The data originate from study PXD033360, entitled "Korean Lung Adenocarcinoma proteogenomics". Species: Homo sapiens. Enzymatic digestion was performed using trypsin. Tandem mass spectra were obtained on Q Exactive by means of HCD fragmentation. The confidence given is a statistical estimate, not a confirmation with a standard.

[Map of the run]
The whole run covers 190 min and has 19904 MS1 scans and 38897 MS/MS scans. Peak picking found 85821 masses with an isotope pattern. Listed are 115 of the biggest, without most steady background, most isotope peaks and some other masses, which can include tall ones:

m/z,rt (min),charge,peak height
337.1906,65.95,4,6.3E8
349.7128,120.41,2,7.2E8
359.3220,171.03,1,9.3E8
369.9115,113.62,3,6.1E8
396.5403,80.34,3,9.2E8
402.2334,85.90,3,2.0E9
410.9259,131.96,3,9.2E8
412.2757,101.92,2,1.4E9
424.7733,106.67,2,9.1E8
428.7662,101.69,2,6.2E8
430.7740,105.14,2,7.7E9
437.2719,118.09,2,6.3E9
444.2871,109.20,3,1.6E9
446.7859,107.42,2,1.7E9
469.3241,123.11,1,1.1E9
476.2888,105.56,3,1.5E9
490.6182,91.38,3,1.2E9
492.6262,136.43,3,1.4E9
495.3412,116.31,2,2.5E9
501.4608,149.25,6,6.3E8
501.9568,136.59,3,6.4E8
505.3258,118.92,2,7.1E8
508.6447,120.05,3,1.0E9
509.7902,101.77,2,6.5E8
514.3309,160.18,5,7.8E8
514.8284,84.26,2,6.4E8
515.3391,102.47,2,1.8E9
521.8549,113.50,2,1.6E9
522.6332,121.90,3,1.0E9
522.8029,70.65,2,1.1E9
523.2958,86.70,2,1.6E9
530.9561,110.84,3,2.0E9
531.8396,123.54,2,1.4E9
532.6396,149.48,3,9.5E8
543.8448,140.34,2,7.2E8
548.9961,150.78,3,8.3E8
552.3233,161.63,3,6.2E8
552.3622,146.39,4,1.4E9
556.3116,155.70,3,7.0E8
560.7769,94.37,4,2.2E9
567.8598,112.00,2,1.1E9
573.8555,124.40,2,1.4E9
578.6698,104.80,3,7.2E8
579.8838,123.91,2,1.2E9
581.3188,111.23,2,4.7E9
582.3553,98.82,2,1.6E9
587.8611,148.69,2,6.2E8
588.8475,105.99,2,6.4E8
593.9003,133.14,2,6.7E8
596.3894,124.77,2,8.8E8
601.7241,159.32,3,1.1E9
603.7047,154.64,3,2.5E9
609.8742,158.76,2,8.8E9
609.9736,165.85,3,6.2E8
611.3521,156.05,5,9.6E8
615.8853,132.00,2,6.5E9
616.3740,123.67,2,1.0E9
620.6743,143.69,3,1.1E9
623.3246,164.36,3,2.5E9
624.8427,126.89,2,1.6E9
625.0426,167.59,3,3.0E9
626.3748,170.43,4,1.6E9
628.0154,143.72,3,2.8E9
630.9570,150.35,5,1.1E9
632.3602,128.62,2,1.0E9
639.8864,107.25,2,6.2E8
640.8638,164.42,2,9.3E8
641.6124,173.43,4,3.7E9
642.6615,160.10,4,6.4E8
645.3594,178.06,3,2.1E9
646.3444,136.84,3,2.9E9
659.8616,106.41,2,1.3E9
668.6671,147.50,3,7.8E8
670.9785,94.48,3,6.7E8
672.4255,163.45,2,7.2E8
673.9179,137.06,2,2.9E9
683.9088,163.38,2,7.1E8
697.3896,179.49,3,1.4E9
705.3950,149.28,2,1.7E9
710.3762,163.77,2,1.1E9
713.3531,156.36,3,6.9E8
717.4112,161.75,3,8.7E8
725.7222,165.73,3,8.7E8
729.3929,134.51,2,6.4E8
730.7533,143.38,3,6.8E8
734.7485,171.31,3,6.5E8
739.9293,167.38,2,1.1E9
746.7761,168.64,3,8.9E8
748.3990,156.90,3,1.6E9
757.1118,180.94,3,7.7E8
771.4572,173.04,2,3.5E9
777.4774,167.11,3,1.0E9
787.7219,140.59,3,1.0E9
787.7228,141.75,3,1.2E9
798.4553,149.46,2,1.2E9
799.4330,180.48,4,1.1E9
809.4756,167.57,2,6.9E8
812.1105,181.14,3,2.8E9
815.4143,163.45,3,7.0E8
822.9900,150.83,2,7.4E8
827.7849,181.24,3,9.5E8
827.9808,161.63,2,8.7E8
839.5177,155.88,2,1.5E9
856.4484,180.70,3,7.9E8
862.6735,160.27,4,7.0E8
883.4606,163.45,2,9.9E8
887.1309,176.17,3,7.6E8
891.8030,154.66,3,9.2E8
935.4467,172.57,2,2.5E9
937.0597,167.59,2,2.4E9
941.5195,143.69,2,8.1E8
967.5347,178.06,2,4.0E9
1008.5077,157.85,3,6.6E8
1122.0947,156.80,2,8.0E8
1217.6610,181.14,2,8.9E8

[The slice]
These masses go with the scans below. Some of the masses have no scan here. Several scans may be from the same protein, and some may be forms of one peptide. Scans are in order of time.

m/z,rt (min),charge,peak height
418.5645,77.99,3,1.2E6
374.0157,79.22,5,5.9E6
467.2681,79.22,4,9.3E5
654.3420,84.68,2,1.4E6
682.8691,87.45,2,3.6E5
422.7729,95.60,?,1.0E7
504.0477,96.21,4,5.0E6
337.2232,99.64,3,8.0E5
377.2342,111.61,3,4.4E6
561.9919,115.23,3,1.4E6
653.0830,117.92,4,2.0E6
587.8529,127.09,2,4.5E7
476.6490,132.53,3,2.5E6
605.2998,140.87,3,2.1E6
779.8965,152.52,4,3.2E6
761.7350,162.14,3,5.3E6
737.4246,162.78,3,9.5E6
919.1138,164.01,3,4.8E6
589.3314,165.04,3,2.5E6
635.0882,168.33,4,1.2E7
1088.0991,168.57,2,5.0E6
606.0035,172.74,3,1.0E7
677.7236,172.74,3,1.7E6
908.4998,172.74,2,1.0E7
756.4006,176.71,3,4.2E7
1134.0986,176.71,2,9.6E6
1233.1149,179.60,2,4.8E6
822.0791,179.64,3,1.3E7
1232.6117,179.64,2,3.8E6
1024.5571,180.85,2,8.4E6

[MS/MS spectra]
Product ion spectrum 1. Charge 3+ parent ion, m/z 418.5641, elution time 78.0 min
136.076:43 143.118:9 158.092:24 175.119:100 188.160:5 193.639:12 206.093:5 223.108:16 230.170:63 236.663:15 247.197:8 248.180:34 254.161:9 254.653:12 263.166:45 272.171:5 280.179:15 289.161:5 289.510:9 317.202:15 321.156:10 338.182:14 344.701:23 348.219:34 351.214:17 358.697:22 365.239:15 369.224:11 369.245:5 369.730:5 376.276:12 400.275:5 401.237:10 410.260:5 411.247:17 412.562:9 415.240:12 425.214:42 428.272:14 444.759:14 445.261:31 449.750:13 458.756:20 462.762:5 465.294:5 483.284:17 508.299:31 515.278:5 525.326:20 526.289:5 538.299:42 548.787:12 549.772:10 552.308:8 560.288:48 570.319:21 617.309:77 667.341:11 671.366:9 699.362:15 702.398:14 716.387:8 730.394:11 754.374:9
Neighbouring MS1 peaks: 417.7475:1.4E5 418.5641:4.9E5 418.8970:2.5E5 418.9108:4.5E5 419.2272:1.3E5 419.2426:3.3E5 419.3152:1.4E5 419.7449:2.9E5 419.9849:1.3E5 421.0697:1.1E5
Best hit: [TMT6plex]-RNSELSYR
Probability correct: 99%
Source protein: Small G protein signaling modulator 3 (SGSM3, Q96HU1)
Matched peaks: Y immonium at 136.08, y1-NH3 at 158.09, y1 at 175.12, b1 2+ at 193.64, cleaved tag at 230.17, y2-NH3 at 321.16, y2 at 338.18, b4 2+ at 358.70, p-H2O 3+ at 412.56, b5 2+ at 415.24, y3 at 425.21, b6-H2O 2+ at 449.75, b6 2+ at 458.76, b2-NH3 at 483.28, y4 at 538.30, b3-NH3 at 570.32, y5 at 667.34, b4-NH3 at 699.36, b4 at 716.39, y6 at 754.37
Another precursor seems to contribute: [TMT6plex]-SQDGLPPRR (3+, m/z 418.91): y3 at 428.27, b2 at 445.26, y4 at 525.33, b3 at 560.29, b4 at 617.31, b5 at 730.39

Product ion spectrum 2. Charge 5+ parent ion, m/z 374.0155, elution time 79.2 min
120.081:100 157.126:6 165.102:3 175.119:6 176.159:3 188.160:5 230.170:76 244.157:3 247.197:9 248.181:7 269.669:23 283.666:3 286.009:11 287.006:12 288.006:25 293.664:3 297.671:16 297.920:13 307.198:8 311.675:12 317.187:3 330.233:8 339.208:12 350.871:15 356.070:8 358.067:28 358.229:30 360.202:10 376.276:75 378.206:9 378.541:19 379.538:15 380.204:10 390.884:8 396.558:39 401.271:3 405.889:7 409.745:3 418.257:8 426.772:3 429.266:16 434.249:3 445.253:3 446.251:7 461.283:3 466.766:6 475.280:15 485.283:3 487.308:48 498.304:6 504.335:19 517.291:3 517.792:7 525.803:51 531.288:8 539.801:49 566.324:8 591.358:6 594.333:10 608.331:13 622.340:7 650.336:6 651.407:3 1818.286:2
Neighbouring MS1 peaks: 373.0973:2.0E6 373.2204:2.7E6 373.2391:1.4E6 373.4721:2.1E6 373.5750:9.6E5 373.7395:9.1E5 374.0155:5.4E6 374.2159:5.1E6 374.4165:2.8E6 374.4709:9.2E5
Best hit: [TMT6plex]-QAHLRNEHFQK[TMT6plex]
Probability correct: 99%
Source protein: Desmoplakin (DSP, P15924)
Matched peaks: F immonium at 120.08, cleaved tag at 230.17, y2-NH3 2+ at 244.16, b3 2+ at 283.67, b6 3+ at 317.19, a1 at 330.23, b1 at 358.23, b7 3+ at 360.20, y1 at 376.28, y7 3+ at 396.56, a2 at 401.27, b8 3+ at 405.89, b5-NH3 2+ at 409.75, b5 2+ at 418.26, b2 at 429.27, y8 3+ at 434.25, b6-NH3 2+ at 466.77, b6 2+ at 475.28, y2-NH3 at 487.31, y2 at 504.34, b7-NH3 2+ at 531.29, b7 2+ at 539.80, b3 at 566.32, y7 2+ at 594.33, b8 2+ at 608.33, y3 at 651.41

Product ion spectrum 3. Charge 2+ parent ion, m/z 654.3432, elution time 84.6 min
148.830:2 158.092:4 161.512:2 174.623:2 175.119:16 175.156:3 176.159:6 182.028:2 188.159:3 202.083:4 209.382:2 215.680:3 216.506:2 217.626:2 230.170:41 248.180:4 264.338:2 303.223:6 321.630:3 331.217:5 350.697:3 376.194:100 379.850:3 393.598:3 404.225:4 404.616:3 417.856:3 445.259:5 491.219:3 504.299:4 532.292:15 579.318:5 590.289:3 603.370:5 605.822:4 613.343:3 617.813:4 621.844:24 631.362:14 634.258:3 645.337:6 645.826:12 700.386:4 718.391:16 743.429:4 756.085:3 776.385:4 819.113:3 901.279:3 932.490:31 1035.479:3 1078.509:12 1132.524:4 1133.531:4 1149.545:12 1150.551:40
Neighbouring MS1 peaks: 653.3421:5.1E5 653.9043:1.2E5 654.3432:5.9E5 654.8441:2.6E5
Best hit: [TMT6plex]-TNSVSVDGGSR
Probability correct: 99%
Source protein: Arf-GAP with SH3 domain, ANK repeat and PH domain-containing protein 2 (ASAP2, O43150)
Matched peaks: y1-NH3 at 158.09, y1 at 175.12, int NS at 202.08, cleaved tag at 230.17, a1 at 303.22, b1 at 331.22, y4 at 376.19, b2 at 445.26, y5 at 491.22, a3 at 504.30, b3 at 532.29, y6 at 590.29, b4-H2O at 613.34, b4 at 631.36, p-H2O 2+ at 645.34, p-NH3 2+ at 645.83, b5-H2O at 700.39, b5 at 718.39, y8 at 776.39, b7 at 932.49

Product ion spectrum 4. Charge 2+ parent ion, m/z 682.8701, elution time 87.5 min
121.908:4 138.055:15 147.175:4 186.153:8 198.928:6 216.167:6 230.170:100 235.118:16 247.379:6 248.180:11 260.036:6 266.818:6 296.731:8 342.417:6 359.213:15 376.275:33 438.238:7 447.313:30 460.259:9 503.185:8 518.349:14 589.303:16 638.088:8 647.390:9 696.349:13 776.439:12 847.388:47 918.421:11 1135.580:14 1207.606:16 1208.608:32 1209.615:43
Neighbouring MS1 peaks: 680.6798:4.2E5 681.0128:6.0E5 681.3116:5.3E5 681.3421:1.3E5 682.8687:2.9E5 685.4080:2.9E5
Best hit: [TMT6plex]-ETEEEAAK[TMT6plex]
Probability correct: 99%
Source protein: Protein sel-1 homolog 1 (SEL1L, Q9UBV2)
Matched peaks: cleaved tag at 230.17, b1 at 359.21, y1 at 376.28, y2 at 447.31, b2 at 460.26, y3 at 518.35, b3 at 589.30, y4 at 647.39, y5 at 776.44, b5 at 847.39, b6 at 918.42

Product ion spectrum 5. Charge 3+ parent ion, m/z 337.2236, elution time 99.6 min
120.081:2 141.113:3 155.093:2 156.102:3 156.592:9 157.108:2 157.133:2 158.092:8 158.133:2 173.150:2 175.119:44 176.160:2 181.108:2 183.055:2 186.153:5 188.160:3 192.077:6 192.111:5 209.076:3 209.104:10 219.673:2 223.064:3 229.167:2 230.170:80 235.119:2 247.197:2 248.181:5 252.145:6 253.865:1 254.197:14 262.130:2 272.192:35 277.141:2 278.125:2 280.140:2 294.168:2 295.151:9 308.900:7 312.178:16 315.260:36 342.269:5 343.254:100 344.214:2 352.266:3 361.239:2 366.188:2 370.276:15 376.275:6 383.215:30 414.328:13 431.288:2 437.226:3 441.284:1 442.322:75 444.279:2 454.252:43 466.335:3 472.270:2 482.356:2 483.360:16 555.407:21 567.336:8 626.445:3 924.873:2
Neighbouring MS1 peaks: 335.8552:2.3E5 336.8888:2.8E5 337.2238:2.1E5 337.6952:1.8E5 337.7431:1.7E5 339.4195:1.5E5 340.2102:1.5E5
Best hit: [TMT6plex]-IVLAAHR selected as M+1
Probability correct: 90%
Matched peaks: y2 2+ at 156.59, y1-H2O at 157.11, y1-NH3 at 158.09, y1 at 175.12, int AH-CO at 181.11, y3 2+ at 192.11, int AH at 209.10, cleaved tag at 230.17, int AAH at 280.14, y2-H2O at 294.17, y2-NH3 at 295.15, y2 at 312.18, a1 at 315.26, b1 at 343.25, y3-NH3 at 366.19, y3 at 383.22, a2 at 414.33, y4-NH3 at 437.23, b2 at 442.32, y4 at 454.25, b3 at 555.41, y5 at 567.34, b4 at 626.45

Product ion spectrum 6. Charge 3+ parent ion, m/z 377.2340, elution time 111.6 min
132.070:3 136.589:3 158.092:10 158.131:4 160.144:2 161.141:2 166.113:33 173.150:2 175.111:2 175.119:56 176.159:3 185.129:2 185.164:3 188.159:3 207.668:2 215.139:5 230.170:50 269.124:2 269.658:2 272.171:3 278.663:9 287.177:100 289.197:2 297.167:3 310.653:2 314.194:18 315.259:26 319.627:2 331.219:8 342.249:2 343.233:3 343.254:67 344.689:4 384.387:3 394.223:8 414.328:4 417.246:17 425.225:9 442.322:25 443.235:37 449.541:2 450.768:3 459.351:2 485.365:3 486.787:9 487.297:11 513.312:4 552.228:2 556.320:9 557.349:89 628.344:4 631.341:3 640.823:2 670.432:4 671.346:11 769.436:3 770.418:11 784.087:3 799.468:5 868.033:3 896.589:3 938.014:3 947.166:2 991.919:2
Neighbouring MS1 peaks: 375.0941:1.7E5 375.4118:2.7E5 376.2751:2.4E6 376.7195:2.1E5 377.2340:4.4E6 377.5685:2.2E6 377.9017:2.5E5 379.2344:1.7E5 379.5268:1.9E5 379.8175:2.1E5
Best hit: [TMT6plex]-LVDLERR
Probability correct: 99%
Source protein: Ceramide-1-phosphate transfer protein (CPTP, Q5TA50)
Matched peaks: y1-NH3 at 158.09, y2 2+ at 166.11, y1 at 175.12, cleaved tag at 230.17, y4-NH3 2+ at 278.66, y4 2+ at 287.18, y2-NH3 at 314.19, a1 at 315.26, y2 at 331.22, b1 at 343.25, y5 2+ at 344.69, y6 2+ at 394.22, a2 at 414.33, b2 at 442.32, y3-NH3 at 443.24, y4-NH3 at 556.32, b3 at 557.35, b4 at 670.43, y5-NH3 at 671.35, y6-H2O at 769.44, y6-NH3 at 770.42, b5 at 799.47

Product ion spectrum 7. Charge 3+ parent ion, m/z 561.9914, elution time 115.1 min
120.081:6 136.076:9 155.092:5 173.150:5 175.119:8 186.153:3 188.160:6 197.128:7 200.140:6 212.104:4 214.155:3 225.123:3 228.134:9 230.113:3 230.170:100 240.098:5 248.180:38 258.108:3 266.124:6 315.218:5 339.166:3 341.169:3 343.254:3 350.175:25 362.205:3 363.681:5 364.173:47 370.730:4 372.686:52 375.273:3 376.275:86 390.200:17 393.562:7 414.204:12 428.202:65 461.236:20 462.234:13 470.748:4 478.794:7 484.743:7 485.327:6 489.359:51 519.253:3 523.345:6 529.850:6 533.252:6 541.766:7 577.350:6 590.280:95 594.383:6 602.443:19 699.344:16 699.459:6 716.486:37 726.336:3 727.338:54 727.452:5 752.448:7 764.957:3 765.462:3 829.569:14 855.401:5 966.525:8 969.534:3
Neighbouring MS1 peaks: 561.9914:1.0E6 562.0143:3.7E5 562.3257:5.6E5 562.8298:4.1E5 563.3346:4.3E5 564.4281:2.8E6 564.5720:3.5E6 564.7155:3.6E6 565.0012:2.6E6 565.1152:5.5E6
Best hit: [TMT6plex]-C[Carbamidomethyl]AEHQINLIK[TMT6plex]
Probability correct: 99%
Source protein: Small ribosomal subunit protein eS12 (RPS12, P25398)
Matched peaks: int IN-CO at 200.14, int IN at 228.13, cleaved tag at 230.17, int HQ at 266.12, a1 at 362.21, b4 2+ at 364.17, y1 at 376.28, b1 at 390.20, b5 2+ at 428.20, b2 at 461.24, b6 2+ at 484.74, y2 at 489.36, b7-NH3 2+ at 533.25, b7 2+ at 541.77, b3 at 590.28, y3 at 602.44, a4 at 699.34, y4-NH3 at 699.46, y4 at 716.49, b4 at 727.34, y5 at 829.57, b5 at 855.40

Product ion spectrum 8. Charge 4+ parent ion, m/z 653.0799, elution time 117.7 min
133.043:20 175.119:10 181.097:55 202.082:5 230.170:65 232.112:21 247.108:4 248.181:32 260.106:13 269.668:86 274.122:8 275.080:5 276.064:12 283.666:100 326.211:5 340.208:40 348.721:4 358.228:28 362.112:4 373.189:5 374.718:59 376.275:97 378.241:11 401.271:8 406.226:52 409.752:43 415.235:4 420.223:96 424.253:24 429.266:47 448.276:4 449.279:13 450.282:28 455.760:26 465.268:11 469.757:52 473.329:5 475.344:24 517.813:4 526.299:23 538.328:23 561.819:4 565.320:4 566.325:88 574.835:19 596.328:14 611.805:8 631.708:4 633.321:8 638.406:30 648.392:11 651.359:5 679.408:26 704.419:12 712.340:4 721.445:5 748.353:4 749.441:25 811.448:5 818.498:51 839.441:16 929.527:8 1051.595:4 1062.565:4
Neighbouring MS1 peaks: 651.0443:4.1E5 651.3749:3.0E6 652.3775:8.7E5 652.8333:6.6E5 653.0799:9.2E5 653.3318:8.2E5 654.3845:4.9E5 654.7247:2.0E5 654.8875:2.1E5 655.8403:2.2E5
Best hit: [TMT6plex]-QAHLC[Carbamidomethyl]VLASNC[Carbamidomethyl]DEPM[Oxidation]YVK[TMT6plex]
Probability correct: 99%
Source protein: Small ribosomal subunit protein eS12 (RPS12, P25398)
Matched peaks: C(cam) immonium at 133.04, int SN at 202.08, cleaved tag at 230.17, int C[Carbamidomethyl]V-CO at 232.11, int C[Carbamidomethyl]V at 260.11, int LC[Carbamidomethyl] at 274.12, int NC[Carbamidomethyl] at 275.08, int C[Carbamidomethyl]D at 276.06, b3 2+ at 283.67, b4 2+ at 340.21, b1 at 358.23, int SNC[Carbamidomethyl] at 362.11, int LC[Carbamidomethyl]V at 373.19, y1 at 376.28, a2 at 401.27, b5 2+ at 420.22, b2 at 429.27, b6 2+ at 469.76, y2 at 475.34, b7 2+ at 526.30, a3 at 538.33, b8 2+ at 561.82, b3 at 566.33, b9-H2O 2+ at 596.33, y3 at 638.41, b4 at 679.41, y4-CH4SO at 721.45, a5 at 811.45, y5-CH4SO at 818.50, b5 at 839.44, b7 at 1051.60, y7-CH4SO at 1062.57

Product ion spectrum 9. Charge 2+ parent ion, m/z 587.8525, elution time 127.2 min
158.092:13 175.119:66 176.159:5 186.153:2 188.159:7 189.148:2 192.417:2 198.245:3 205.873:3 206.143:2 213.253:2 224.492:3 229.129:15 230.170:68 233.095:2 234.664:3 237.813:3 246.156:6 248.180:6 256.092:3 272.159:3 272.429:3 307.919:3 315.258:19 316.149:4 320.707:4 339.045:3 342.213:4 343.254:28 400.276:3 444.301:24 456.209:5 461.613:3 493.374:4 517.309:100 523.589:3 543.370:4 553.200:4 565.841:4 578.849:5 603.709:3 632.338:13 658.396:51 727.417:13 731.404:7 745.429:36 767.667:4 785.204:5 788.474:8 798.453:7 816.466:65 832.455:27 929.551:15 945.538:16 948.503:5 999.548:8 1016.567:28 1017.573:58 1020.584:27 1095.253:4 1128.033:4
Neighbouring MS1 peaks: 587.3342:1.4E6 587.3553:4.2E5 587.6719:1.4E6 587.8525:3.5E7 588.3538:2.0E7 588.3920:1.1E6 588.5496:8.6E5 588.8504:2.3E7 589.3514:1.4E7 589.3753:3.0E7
Best hit: [TMT6plex]-LTVDSAIAR
Probability correct: 99%
Source protein: Desmoplakin (DSP, P15924)
Matched peaks: y1-NH3 at 158.09, y1 at 175.12, y2-NH3 at 229.13, cleaved tag at 230.17, y2 at 246.16, int SAI at 272.16, a1 at 315.26, int TVD at 316.15, y3-NH3 at 342.21, b1 at 343.25, b2 at 444.30, y5 at 517.31, b3 at 543.37, p-H2O 2+ at 578.85, y6 at 632.34, b4 at 658.40, b5-H2O at 727.42, y7 at 731.40, b5 at 745.43, a6 at 788.47, b6-H2O at 798.45, b6 at 816.47, y8 at 832.46, b7 at 929.55

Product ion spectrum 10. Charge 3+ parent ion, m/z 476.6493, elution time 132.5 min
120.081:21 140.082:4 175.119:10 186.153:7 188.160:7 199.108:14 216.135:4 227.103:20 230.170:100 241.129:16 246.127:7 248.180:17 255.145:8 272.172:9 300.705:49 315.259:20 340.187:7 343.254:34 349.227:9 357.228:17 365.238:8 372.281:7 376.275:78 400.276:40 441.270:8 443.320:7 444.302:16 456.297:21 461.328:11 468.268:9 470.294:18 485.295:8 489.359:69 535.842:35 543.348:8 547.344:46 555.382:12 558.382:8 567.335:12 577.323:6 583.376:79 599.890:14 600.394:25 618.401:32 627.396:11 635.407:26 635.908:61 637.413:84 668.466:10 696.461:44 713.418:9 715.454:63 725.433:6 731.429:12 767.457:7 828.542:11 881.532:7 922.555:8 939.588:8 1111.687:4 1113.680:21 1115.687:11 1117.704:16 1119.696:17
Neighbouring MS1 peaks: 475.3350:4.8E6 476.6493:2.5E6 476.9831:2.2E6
Best hit: [TMT6plex]-ITRLPELK[TMT6plex]
Probability correct: 99%
Source protein: Glutamyl aminopeptidase (ENPEP, Q07075)
Matched peaks: int PE-CO at 199.11, int PE at 227.10, cleaved tag at 230.17, b3 2+ at 300.71, a1 at 315.26, int LPE at 340.19, b1 at 343.25, y4-H2O 2+ at 349.23, y1 at 376.28, b2 at 444.30, b6 2+ at 470.29, y2 at 489.36, y7 2+ at 543.35, b3-NH3 at 583.38, y3-H2O at 600.39, y3 at 618.40, b4-NH3 at 696.46, y4 at 715.45, y5 at 828.54, b6-NH3 at 922.56, b6 at 939.59

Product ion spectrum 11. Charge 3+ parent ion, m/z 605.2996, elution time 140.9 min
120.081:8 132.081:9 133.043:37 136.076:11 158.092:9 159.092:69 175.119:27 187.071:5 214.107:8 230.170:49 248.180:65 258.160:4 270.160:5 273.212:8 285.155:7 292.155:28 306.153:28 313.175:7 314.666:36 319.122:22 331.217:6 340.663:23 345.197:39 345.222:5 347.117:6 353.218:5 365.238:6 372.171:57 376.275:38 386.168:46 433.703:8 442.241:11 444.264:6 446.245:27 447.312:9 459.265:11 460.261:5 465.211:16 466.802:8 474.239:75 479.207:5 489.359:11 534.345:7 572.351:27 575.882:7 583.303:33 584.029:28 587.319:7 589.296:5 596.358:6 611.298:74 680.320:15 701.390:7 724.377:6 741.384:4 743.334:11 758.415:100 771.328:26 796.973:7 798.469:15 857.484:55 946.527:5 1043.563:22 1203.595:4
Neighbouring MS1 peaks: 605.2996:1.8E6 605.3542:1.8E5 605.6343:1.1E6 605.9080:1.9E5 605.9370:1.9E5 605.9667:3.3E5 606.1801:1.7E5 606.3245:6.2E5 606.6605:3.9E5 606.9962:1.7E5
Best hit: [TMT6plex]-DEHC[Carbamidomethyl]WVGELNGLR
Probability correct: 99%
Source protein: Small G protein signaling modulator 3 (SGSM3, Q96HU1)
Matched peaks: C(cam) immonium at 133.04, y1-NH3 at 158.09, W immonium at 159.09, y1 at 175.12, int GE at 187.07, cleaved tag at 230.17, int LNG at 285.16, b3 2+ at 306.15, int C[Carbamidomethyl]W-CO at 319.12, b1 at 345.20, y3 at 345.22, int C[Carbamidomethyl]W at 347.12, b4 2+ at 386.17, y4-NH3 at 442.24, a2 at 446.25, y4 at 459.27, b2 at 474.24, b5 2+ at 479.21, y5 at 572.35, a3 at 583.30, b3 at 611.30, y6 at 701.39, y7-NH3 at 741.38, a4 at 743.33, y7 at 758.42, b4 at 771.33, y8 at 857.48, y9 at 1043.56, y10 at 1203.60

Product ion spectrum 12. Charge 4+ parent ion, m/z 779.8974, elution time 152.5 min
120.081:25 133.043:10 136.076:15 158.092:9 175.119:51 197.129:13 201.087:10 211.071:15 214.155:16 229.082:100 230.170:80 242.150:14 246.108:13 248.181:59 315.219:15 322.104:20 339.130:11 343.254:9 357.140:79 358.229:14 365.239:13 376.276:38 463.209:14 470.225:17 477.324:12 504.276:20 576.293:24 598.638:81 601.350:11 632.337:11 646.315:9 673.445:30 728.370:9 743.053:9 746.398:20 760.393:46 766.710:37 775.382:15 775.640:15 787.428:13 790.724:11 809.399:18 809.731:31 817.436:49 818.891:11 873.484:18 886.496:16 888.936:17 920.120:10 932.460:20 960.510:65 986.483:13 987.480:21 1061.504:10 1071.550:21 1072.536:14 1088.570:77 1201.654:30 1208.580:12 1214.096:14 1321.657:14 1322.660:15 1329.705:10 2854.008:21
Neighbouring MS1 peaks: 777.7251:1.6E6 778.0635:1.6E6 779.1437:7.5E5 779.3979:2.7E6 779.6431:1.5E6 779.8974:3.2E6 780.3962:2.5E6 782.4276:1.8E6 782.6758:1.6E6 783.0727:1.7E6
Best hit: unassigned

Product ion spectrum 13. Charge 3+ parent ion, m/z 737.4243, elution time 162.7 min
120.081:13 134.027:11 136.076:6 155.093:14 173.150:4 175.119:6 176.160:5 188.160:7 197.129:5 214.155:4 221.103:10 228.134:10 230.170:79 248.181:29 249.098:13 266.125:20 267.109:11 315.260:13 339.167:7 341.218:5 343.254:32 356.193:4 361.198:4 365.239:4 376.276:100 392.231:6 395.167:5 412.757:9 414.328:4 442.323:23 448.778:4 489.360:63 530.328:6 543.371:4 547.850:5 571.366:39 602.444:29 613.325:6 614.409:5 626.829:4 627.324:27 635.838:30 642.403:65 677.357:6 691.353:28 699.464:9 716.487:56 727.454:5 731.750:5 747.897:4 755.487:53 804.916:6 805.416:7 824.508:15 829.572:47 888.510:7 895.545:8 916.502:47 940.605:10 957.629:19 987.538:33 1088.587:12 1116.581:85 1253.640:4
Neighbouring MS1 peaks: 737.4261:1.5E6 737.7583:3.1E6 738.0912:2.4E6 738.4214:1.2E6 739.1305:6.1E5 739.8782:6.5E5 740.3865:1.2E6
Best hit: unidentified

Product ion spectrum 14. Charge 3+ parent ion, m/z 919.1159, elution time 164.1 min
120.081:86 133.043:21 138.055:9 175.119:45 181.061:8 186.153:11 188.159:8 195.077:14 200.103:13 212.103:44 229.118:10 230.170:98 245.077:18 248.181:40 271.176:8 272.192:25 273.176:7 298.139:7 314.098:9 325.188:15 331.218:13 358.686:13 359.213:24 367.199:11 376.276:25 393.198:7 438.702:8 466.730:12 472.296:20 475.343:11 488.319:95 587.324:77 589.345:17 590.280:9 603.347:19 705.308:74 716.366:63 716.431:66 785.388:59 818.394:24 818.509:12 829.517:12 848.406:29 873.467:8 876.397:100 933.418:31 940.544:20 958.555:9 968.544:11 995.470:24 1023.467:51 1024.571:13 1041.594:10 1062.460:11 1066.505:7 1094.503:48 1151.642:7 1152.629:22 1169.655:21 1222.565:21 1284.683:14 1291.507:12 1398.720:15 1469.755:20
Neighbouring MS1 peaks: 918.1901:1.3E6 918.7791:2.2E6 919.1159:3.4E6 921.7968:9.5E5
Best hit: [TMT6plex]-ELDEC[Carbamidomethyl]FAQANDQM[Oxidation]EILDSLIR
Probability correct: 90%
Source protein: Desmoplakin (DSP, P15924)
Matched peaks: F immonium at 120.08, C(cam) immonium at 133.04, y1 at 175.12, int AQ at 200.10, int LD at 229.12, cleaved tag at 230.17, int DE at 245.08, y2-NH3 at 271.18, a1 at 331.22, b1 at 359.21, b2 at 472.30, y4 at 488.32, b3 at 587.32, y5 at 603.35, b4 at 716.37, y6 at 716.43, y7 at 829.52, a5 at 848.41, b5 at 876.40, y8-H2O at 940.54, y8 at 958.56, a6 at 995.47, b6 at 1023.47, y9-CH4SO at 1041.59, a7 at 1066.51, b7 at 1094.50, y10-CH4SO at 1169.66, b8 at 1222.57, y11-CH4SO at 1284.68, y12-CH4SO at 1398.72, y13-CH4SO at 1469.76

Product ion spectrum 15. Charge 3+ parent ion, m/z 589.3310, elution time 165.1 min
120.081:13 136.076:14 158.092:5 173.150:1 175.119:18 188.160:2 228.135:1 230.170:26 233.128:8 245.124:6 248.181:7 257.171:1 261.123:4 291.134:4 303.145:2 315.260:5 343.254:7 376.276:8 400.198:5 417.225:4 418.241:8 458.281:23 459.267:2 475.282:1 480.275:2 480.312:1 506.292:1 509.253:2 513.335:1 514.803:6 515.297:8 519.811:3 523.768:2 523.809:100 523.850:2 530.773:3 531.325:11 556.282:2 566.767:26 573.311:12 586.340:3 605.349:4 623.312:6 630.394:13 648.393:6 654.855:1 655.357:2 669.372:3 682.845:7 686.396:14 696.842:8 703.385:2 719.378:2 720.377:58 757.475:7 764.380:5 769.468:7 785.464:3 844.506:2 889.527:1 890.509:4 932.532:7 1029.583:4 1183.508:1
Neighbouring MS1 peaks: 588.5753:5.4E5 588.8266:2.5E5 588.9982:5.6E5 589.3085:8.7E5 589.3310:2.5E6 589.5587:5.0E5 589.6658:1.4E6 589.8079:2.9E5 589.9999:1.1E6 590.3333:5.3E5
Best hit: [TMT6plex]-LDFDPYRVLGVSR
Probability correct: 99%
Source protein: DnaJ homolog subfamily C member 16 (DNAJC16, Q9Y2G8)
Matched peaks: F immonium at 120.08, Y immonium at 136.08, y1-NH3 at 158.09, y1 at 175.12, cleaved tag at 230.17, int PY-CO at 233.13, y2-NH3 at 245.12, int PY at 261.12, a1 at 315.26, b1 at 343.25, int PYR at 417.23, y4 at 418.24, b2 at 458.28, y8 2+ at 475.28, y9-H2O 2+ at 514.80, y9-NH3 2+ at 515.30, y9 2+ at 523.81, y5 at 531.33, b3 at 605.35, y6 at 630.39, y11 2+ at 654.86, y11 2+ isotope at 655.36, int PYRVLG at 686.40, b10 2+ at 703.39, b4 at 720.38, y7-NH3 at 769.47, y8-NH3 at 932.53, y9-NH3 at 1029.58

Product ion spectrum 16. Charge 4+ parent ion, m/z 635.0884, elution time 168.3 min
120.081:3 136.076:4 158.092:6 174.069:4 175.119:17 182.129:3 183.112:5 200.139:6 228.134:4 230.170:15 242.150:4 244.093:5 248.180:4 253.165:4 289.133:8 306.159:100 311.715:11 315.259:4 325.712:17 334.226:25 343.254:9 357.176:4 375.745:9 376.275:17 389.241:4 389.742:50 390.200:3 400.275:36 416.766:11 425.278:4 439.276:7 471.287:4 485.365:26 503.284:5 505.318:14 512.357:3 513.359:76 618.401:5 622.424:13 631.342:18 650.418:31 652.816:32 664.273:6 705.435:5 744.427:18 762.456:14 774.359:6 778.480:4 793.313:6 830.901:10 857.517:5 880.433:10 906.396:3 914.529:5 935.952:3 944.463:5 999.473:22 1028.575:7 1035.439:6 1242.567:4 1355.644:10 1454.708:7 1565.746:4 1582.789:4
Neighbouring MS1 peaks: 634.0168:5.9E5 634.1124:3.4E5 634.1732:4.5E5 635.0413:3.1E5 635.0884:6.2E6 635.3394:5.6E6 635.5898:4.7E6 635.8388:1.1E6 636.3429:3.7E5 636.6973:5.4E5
Best hit: [TMT6plex]-LGLHQVLQDLREIENEDMR
Probability correct: 99%
Source protein: Protein diaphanous homolog 1 (DIAPH1, O60610)
Matched peaks: y1-NH3 at 158.09, y1 at 175.12, int QV-CO at 200.14, int QV at 228.13, cleaved tag at 230.17, int LQ at 242.15, int QD at 244.09, y2-NH3 at 289.13, y2 at 306.16, a1 at 315.26, b4 2+ at 325.71, b1 at 343.25, int LQD at 357.18, b5 2+ at 389.74, b2 at 400.28, b6 2+ at 439.28, a3 at 485.37, b3 at 513.36, a4 at 622.42, b4 at 650.42, y10 2+ at 652.82, y5 at 664.27, y12 2+ at 774.36, b5 at 778.48, y6 at 793.31, y13 2+ at 830.90, y14 2+ at 880.43, y7 at 906.40, y15-NH3 2+ at 935.95, y15 2+ at 944.46, y8 at 1035.44

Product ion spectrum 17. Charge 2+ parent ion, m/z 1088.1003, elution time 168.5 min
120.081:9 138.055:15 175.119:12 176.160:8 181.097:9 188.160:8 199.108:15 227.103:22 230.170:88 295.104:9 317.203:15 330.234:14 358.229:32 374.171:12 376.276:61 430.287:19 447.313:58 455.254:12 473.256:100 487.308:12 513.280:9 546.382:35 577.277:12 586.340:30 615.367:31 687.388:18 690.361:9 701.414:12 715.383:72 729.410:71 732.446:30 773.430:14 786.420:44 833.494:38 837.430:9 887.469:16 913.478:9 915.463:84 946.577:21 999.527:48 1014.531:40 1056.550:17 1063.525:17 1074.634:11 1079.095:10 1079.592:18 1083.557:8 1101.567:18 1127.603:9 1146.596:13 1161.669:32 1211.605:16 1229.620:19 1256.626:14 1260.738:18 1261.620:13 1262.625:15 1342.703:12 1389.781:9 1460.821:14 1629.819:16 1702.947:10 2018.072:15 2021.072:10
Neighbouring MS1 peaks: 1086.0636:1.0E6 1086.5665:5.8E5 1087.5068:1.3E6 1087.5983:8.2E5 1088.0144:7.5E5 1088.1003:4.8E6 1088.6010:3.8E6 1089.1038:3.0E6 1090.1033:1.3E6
Best hit: [TMT6plex]-QDLEAEVSQLTGEVAK[TMT6plex]
Probability correct: 99%
Source protein: Protein diaphanous homolog 1 (DIAPH1, O60610)
Matched peaks: cleaved tag at 230.17, a1 at 330.23, b1 at 358.23, y1 at 376.28, y2-NH3 at 430.29, y2 at 447.31, b2 at 473.26, y3 at 546.38, b3 at 586.34, a4 at 687.39, b4 at 715.38, y5 at 732.45, b5 at 786.42, y6 at 833.49, a6 at 887.47, b6 at 915.46, y7 at 946.58, b7 at 1014.53, y8 at 1074.63, p-H2O 2+ at 1079.10, p-NH3 2+ at 1079.59, b8-H2O at 1083.56, b8 at 1101.57, y9 at 1161.67, b9-H2O at 1211.61, b9 at 1229.62, y10 at 1260.74, b10 at 1342.70, y11 at 1389.78, y12 at 1460.82, b13 at 1629.82, y14 at 1702.95

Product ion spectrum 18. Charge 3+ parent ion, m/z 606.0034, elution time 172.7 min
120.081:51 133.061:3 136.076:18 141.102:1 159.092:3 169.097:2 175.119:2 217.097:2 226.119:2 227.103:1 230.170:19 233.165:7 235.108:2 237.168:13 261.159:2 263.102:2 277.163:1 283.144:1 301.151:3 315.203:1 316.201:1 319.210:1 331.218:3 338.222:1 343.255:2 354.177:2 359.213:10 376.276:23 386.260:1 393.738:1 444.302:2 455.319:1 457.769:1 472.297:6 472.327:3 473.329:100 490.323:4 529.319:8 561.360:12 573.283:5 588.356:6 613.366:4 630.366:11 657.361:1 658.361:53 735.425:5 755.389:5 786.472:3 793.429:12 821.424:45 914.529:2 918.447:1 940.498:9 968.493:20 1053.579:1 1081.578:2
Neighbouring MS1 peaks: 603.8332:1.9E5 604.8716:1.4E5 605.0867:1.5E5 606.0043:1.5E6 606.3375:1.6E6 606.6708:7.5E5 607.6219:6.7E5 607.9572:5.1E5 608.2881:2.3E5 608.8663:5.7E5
Best hit: [TMT6plex]-ELGEYFLFDPK[TMT6plex]
Probability correct: 99%
Source protein: Protein diaphanous homolog 1 (DIAPH1, O60610)
Matched peaks: F immonium at 120.08, Y immonium at 136.08, cleaved tag at 230.17, int FL-CO at 233.17, int FD-CO at 235.11, y2 2+ at 237.17, int FL at 261.16, int FD at 263.10, a1 at 331.22, b1 at 359.21, y1 at 376.28, a2 at 444.30, y2-H2O at 455.32, b2 at 472.30, y2 at 473.33, b3 at 529.32, y3 at 588.36, a4 at 630.37, b4 at 658.36, y4 at 735.43, a5 at 793.43, b5 at 821.42, a6 at 940.50, b6 at 968.49, a7 at 1053.58, b7 at 1081.58

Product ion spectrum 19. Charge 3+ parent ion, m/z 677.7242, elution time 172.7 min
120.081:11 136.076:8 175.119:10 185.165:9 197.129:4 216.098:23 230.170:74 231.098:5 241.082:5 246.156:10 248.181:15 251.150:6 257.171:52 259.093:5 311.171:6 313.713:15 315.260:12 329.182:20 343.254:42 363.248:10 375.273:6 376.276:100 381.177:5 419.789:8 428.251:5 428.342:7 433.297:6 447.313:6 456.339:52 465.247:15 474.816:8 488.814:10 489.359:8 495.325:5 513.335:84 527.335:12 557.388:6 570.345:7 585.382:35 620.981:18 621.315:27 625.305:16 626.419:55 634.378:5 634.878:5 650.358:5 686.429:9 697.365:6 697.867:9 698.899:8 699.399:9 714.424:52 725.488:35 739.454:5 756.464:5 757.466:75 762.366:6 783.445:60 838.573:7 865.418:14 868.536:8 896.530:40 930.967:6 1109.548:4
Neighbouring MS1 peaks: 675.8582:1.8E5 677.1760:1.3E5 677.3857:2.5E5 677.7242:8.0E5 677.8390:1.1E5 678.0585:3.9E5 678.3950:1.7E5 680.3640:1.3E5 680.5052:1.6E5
Best hit: [TMT6plex]-LIEEC[Trioxidation]ISQIVLHK[TMT6plex]
Probability correct: 90%
Source protein: Protein diaphanous homolog 1 (DIAPH1, O60610)
Matched peaks: int SQ at 216.10, cleaved tag at 230.17, int EE-CO at 231.10, int EE-H2O at 241.08, int LH at 251.15, y2 2+ at 257.17, int EE at 259.09, int ISQ-H2O at 311.17, y3 2+ at 313.71, a1 at 315.26, int ISQ at 329.18, b1 at 343.25, y4 2+ at 363.25, y1 at 376.28, y5 2+ at 419.79, int SQIV at 428.25, a2 at 428.34, b2 at 456.34, y2-H2O at 495.33, y2 at 513.34, y7 2+ at 527.34, a3 at 557.39, b3 at 585.38, y3 at 626.42, a4 at 686.43, b4 at 714.42, y4 at 725.49, y5 at 838.57, b5 at 865.42

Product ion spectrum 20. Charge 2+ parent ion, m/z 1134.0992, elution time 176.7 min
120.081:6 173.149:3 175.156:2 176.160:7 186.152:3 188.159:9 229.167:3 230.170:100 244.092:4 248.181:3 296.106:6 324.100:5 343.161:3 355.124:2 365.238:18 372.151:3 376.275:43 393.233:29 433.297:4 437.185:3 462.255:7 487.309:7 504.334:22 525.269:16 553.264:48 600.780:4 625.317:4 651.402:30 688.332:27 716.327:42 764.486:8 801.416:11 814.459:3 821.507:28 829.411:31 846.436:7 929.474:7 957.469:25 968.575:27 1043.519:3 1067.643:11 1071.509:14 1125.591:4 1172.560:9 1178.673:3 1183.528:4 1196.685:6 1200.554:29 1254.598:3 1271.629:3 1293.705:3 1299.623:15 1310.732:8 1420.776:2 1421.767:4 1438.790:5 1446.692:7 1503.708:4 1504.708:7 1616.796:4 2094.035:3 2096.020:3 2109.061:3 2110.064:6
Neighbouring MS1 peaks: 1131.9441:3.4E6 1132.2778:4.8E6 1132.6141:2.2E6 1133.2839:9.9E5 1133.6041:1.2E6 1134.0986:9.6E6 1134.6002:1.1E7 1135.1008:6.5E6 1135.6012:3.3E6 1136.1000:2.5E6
Best hit: [TMT6plex]-YC[Carbamidomethyl]YLQNEVFGLFQK[TMT6plex]
Probability correct: 99%
Source protein: Desmoplakin (DSP, P15924)
Matched peaks: F immonium at 120.08, cleaved tag at 230.17, int NE at 244.09, int C[Carbamidomethyl]Y-CO at 296.11, int C[Carbamidomethyl]Y at 324.10, int NEV at 343.16, a1 at 365.24, int QNE at 372.15, y1 at 376.28, b1 at 393.23, int C[Carbamidomethyl]YL at 437.19, y2-NH3 at 487.31, y2 at 504.33, a2 at 525.27, b2 at 553.26, y3 at 651.40, a3 at 688.33, b3 at 716.33, y4 at 764.49, a4 at 801.42, y5 at 821.51, b4 at 829.41, y13-NH3 2+ at 929.47, b5 at 957.47, y6 at 968.58, a6 at 1043.52, y7 at 1067.64, b6 at 1071.51, p-NH3 2+ at 1125.59, a7 at 1172.56, y8-H2O at 1178.67, b7-NH3 at 1183.53, y8 at 1196.69, b7 at 1200.55, a8 at 1271.63, y9-NH3 at 1293.71, b8 at 1299.62, y9 at 1310.73, y10-H2O at 1420.78, y10-NH3 at 1421.77, y10 at 1438.79, b9 at 1446.69, b10 at 1503.71, b11 at 1616.80

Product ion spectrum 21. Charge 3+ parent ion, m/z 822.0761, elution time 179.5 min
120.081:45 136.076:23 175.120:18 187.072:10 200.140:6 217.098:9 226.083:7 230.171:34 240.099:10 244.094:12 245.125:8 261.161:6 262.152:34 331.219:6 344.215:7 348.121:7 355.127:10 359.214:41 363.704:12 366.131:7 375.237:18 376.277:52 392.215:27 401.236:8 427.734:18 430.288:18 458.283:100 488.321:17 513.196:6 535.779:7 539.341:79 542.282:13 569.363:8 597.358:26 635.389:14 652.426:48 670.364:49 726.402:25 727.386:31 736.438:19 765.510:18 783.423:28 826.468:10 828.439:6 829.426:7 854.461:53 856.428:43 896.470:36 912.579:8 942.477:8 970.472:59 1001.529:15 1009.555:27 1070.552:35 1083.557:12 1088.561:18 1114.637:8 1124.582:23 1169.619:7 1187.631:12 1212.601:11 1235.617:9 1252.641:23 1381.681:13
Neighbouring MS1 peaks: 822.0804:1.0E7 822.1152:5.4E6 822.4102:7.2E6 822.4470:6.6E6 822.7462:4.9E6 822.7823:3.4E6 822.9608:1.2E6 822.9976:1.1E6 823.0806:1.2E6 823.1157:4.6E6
Best hit: [TMT6plex]-EVPDGENLEQDLC[Carbamidomethyl]TFLISR
Probability correct: 99%
Source protein: Phosphatidylinositol 3-kinase catalytic subunit type 3 (PIK3C3, Q8NEB9)
Matched peaks: F immonium at 120.08, y1 at 175.12, int GE at 187.07, int EN-H2O at 226.08, cleaved tag at 230.17, int EN at 244.09, y2-NH3 at 245.13, int FL at 261.16, y2 at 262.15, a1 at 331.22, b1 at 359.21, y3 at 375.24, a2 at 430.29, b2 at 458.28, y4 at 488.32, int PDGEN at 513.20, y5 at 635.39, b4 at 670.36, b5 at 727.39, y6 at 736.44, a6 at 828.44, b6 at 856.43, y7 at 896.47, a7 at 942.48, b7 at 970.47, y8 at 1009.56, b8 at 1083.56, y9 at 1124.58, b9 at 1212.60, y10-NH3 at 1235.62, y10 at 1252.64, y11 at 1381.68

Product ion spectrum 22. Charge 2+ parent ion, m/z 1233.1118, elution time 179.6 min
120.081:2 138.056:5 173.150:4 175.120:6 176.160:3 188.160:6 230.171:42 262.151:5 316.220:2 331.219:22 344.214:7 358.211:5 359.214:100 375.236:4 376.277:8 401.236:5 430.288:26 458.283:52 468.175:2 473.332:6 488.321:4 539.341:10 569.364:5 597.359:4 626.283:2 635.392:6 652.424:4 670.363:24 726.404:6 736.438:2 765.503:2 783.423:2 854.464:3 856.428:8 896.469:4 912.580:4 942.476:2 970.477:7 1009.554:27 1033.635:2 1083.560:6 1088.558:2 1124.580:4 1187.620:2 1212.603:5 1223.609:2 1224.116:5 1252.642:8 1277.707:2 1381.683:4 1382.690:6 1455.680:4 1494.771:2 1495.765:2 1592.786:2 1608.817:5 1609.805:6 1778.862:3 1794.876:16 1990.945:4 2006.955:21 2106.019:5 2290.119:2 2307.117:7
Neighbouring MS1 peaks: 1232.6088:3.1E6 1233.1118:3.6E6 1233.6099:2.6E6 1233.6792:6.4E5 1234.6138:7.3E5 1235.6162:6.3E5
Best hit: [TMT6plex]-EVPDGENLEQDLC[Carbamidomethyl]TFLISR selected as M+1
Probability correct: 99%
Source protein: Phosphatidylinositol 3-kinase catalytic subunit type 3 (PIK3C3, Q8NEB9)
Matched peaks: F immonium at 120.08, y1 at 175.12, cleaved tag at 230.17, y2 at 262.15, a1 at 331.22, y3-NH3 at 358.21, b1 at 359.21, y3 at 375.24, a2 at 430.29, b2 at 458.28, y4 at 488.32, int PDGENL at 626.28, y5 at 635.39, b4 at 670.36, y6 at 736.44, b6 at 856.43, y7 at 896.47, a7 at 942.48, b7 at 970.48, y8 at 1009.55, b8 at 1083.56, y9 at 1124.58, b9 at 1212.60, p-H2O 2+ at 1223.61, p-NH3 2+ at 1224.12, y10 at 1252.64, y11 at 1381.68, y11 isotope at 1382.69, b11 at 1455.68, y12 at 1494.77, y12 isotope at 1495.77, y13 at 1608.82, y15 at 1794.88, y17 at 2006.96, y18 at 2106.02, b18 at 2290.12

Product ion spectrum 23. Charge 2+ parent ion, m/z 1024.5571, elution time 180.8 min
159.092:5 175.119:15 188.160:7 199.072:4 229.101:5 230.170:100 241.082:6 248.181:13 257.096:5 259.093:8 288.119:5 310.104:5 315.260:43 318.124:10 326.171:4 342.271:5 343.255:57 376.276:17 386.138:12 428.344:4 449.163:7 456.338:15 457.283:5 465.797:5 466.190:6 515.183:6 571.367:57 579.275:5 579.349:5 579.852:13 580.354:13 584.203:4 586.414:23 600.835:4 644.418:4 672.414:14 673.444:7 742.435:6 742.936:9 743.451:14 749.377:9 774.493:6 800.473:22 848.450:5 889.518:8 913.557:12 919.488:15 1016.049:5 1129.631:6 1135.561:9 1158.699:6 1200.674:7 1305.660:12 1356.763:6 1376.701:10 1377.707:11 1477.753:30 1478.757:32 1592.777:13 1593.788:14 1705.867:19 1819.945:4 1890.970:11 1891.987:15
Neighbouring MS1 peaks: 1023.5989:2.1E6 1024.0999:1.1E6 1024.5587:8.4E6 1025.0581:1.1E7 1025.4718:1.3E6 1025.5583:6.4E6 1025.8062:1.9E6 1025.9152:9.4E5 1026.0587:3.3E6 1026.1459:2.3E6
Best hit: [TMT6plex]-IIDTAGLSEAVGLLMC[Carbamidomethyl]R
Probability correct: 99%
Source protein: E3 ubiquitin-protein ligase TRIM32 (TRIM32, Q13049)
Matched peaks: y1 at 175.12, cleaved tag at 230.17, int DTA at 288.12, a1 at 315.26, y2-NH3 at 318.12, b1 at 343.26, a2 at 428.34, y3-NH3 at 449.16, b2 at 456.34, y3 at 466.19, b3 at 571.37, y4 at 579.28, a4 at 644.42, b4 at 672.41, b5 at 743.45, y6 at 749.38, b6 at 800.47, y7 at 848.45, b7 at 913.56, y8 at 919.49, p-NH3 2+ at 1016.05, b9 at 1129.63, y10 at 1135.56, b10 at 1200.67, y12 at 1305.66, b12 at 1356.76, y13 at 1376.70, y13 isotope at 1377.71, y14 at 1477.75, y14 isotope at 1478.76, y15 at 1592.78, y15 isotope at 1593.79, y16 at 1705.87

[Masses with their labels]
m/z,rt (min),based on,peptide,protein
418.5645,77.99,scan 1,[TMT6plex]-RNSELSYR,SGSM3
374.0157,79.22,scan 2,[TMT6plex]-QAHLRNEHFQK[TMT6plex],DSP
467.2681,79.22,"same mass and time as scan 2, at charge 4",[TMT6plex]-QAHLRNEHFQK[TMT6plex],DSP
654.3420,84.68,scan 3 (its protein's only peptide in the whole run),[TMT6plex]-TNSVSVDGGSR,ASAP2 (rests on one peptide)
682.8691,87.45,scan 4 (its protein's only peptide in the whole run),[TMT6plex]-ETEEEAAK[TMT6plex],SEL1L (rests on one peptide)
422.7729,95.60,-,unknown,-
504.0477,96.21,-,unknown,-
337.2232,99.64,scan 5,[TMT6plex]-IVLAAHR selected as M+1,-
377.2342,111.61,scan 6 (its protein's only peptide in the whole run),[TMT6plex]-LVDLERR,CPTP (rests on one peptide)
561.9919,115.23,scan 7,[TMT6plex]-C[Carbamidomethyl]AEHQINLIK[TMT6plex],RPS12
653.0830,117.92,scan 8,[TMT6plex]-QAHLC[Carbamidomethyl]VLASNC[Carbamidomethyl]DEPM[Oxidation]YVK[TMT6plex],RPS12
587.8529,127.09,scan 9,[TMT6plex]-LTVDSAIAR,DSP
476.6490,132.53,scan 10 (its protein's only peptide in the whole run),[TMT6plex]-ITRLPELK[TMT6plex],ENPEP (rests on one peptide)
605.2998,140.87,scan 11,[TMT6plex]-DEHC[Carbamidomethyl]WVGELNGLR,SGSM3
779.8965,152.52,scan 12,unknown,-
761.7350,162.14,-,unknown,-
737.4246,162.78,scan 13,unknown,-
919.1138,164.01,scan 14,[TMT6plex]-ELDEC[Carbamidomethyl]FAQANDQM[Oxidation]EILDSLIR,DSP
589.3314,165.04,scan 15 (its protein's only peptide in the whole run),[TMT6plex]-LDFDPYRVLGVSR,DNAJC16 (rests on one peptide)
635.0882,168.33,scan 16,[TMT6plex]-LGLHQVLQDLREIENEDMR,DIAPH1
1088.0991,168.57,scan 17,[TMT6plex]-QDLEAEVSQLTGEVAK[TMT6plex],DIAPH1
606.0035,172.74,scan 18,[TMT6plex]-ELGEYFLFDPK[TMT6plex],DIAPH1
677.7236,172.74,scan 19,[TMT6plex]-LIEEC[Trioxidation]ISQIVLHK[TMT6plex],DIAPH1
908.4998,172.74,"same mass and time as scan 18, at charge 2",[TMT6plex]-ELGEYFLFDPK[TMT6plex],DIAPH1
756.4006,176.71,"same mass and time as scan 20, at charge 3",[TMT6plex]-YC[Carbamidomethyl]YLQNEVFGLFQK[TMT6plex],DSP
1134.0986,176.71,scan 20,[TMT6plex]-YC[Carbamidomethyl]YLQNEVFGLFQK[TMT6plex],DSP
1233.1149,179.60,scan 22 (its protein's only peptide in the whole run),[TMT6plex]-EVPDGENLEQDLC[Carbamidomethyl]TFLISR selected as M+1,PIK3C3 (rests on one peptide)
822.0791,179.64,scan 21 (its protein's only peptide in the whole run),[TMT6plex]-EVPDGENLEQDLC[Carbamidomethyl]TFLISR,PIK3C3 (rests on one peptide)
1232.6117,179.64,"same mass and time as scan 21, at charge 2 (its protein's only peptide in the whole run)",[TMT6plex]-EVPDGENLEQDLC[Carbamidomethyl]TFLISR,PIK3C3 (rests on one peptide)
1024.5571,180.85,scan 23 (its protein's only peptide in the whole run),[TMT6plex]-IIDTAGLSEAVGLLMC[Carbamidomethyl]R,TRIM32 (rests on one peptide)

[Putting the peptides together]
- Scans 1 and 11: 2 peptides of Small G protein signaling modulator 3 (SGSM3, Q96HU1). These scans cover residues 135-142 and 514-526 of its 749 residues.
- Scans 2, 9, 14 and 20: 4 peptides of Desmoplakin (DSP, P15924). These scans cover residues 106-126, 739-752, 1677-1687 and 2067-2075 of its 2871 residues.
- Scans 7 and 8: 2 peptides of Small ribosomal subunit protein eS12 (RPS12, P25398). These scans cover residues 46-63 and 69-78 of its 132 residues.
- Scans 16, 17, 18 and 19: 4 peptides of Protein diaphanous homolog 1 (DIAPH1, O60610). These scans cover residues 341-359, 433-445, 535-550 and 1117-1127 of its 1272 residues.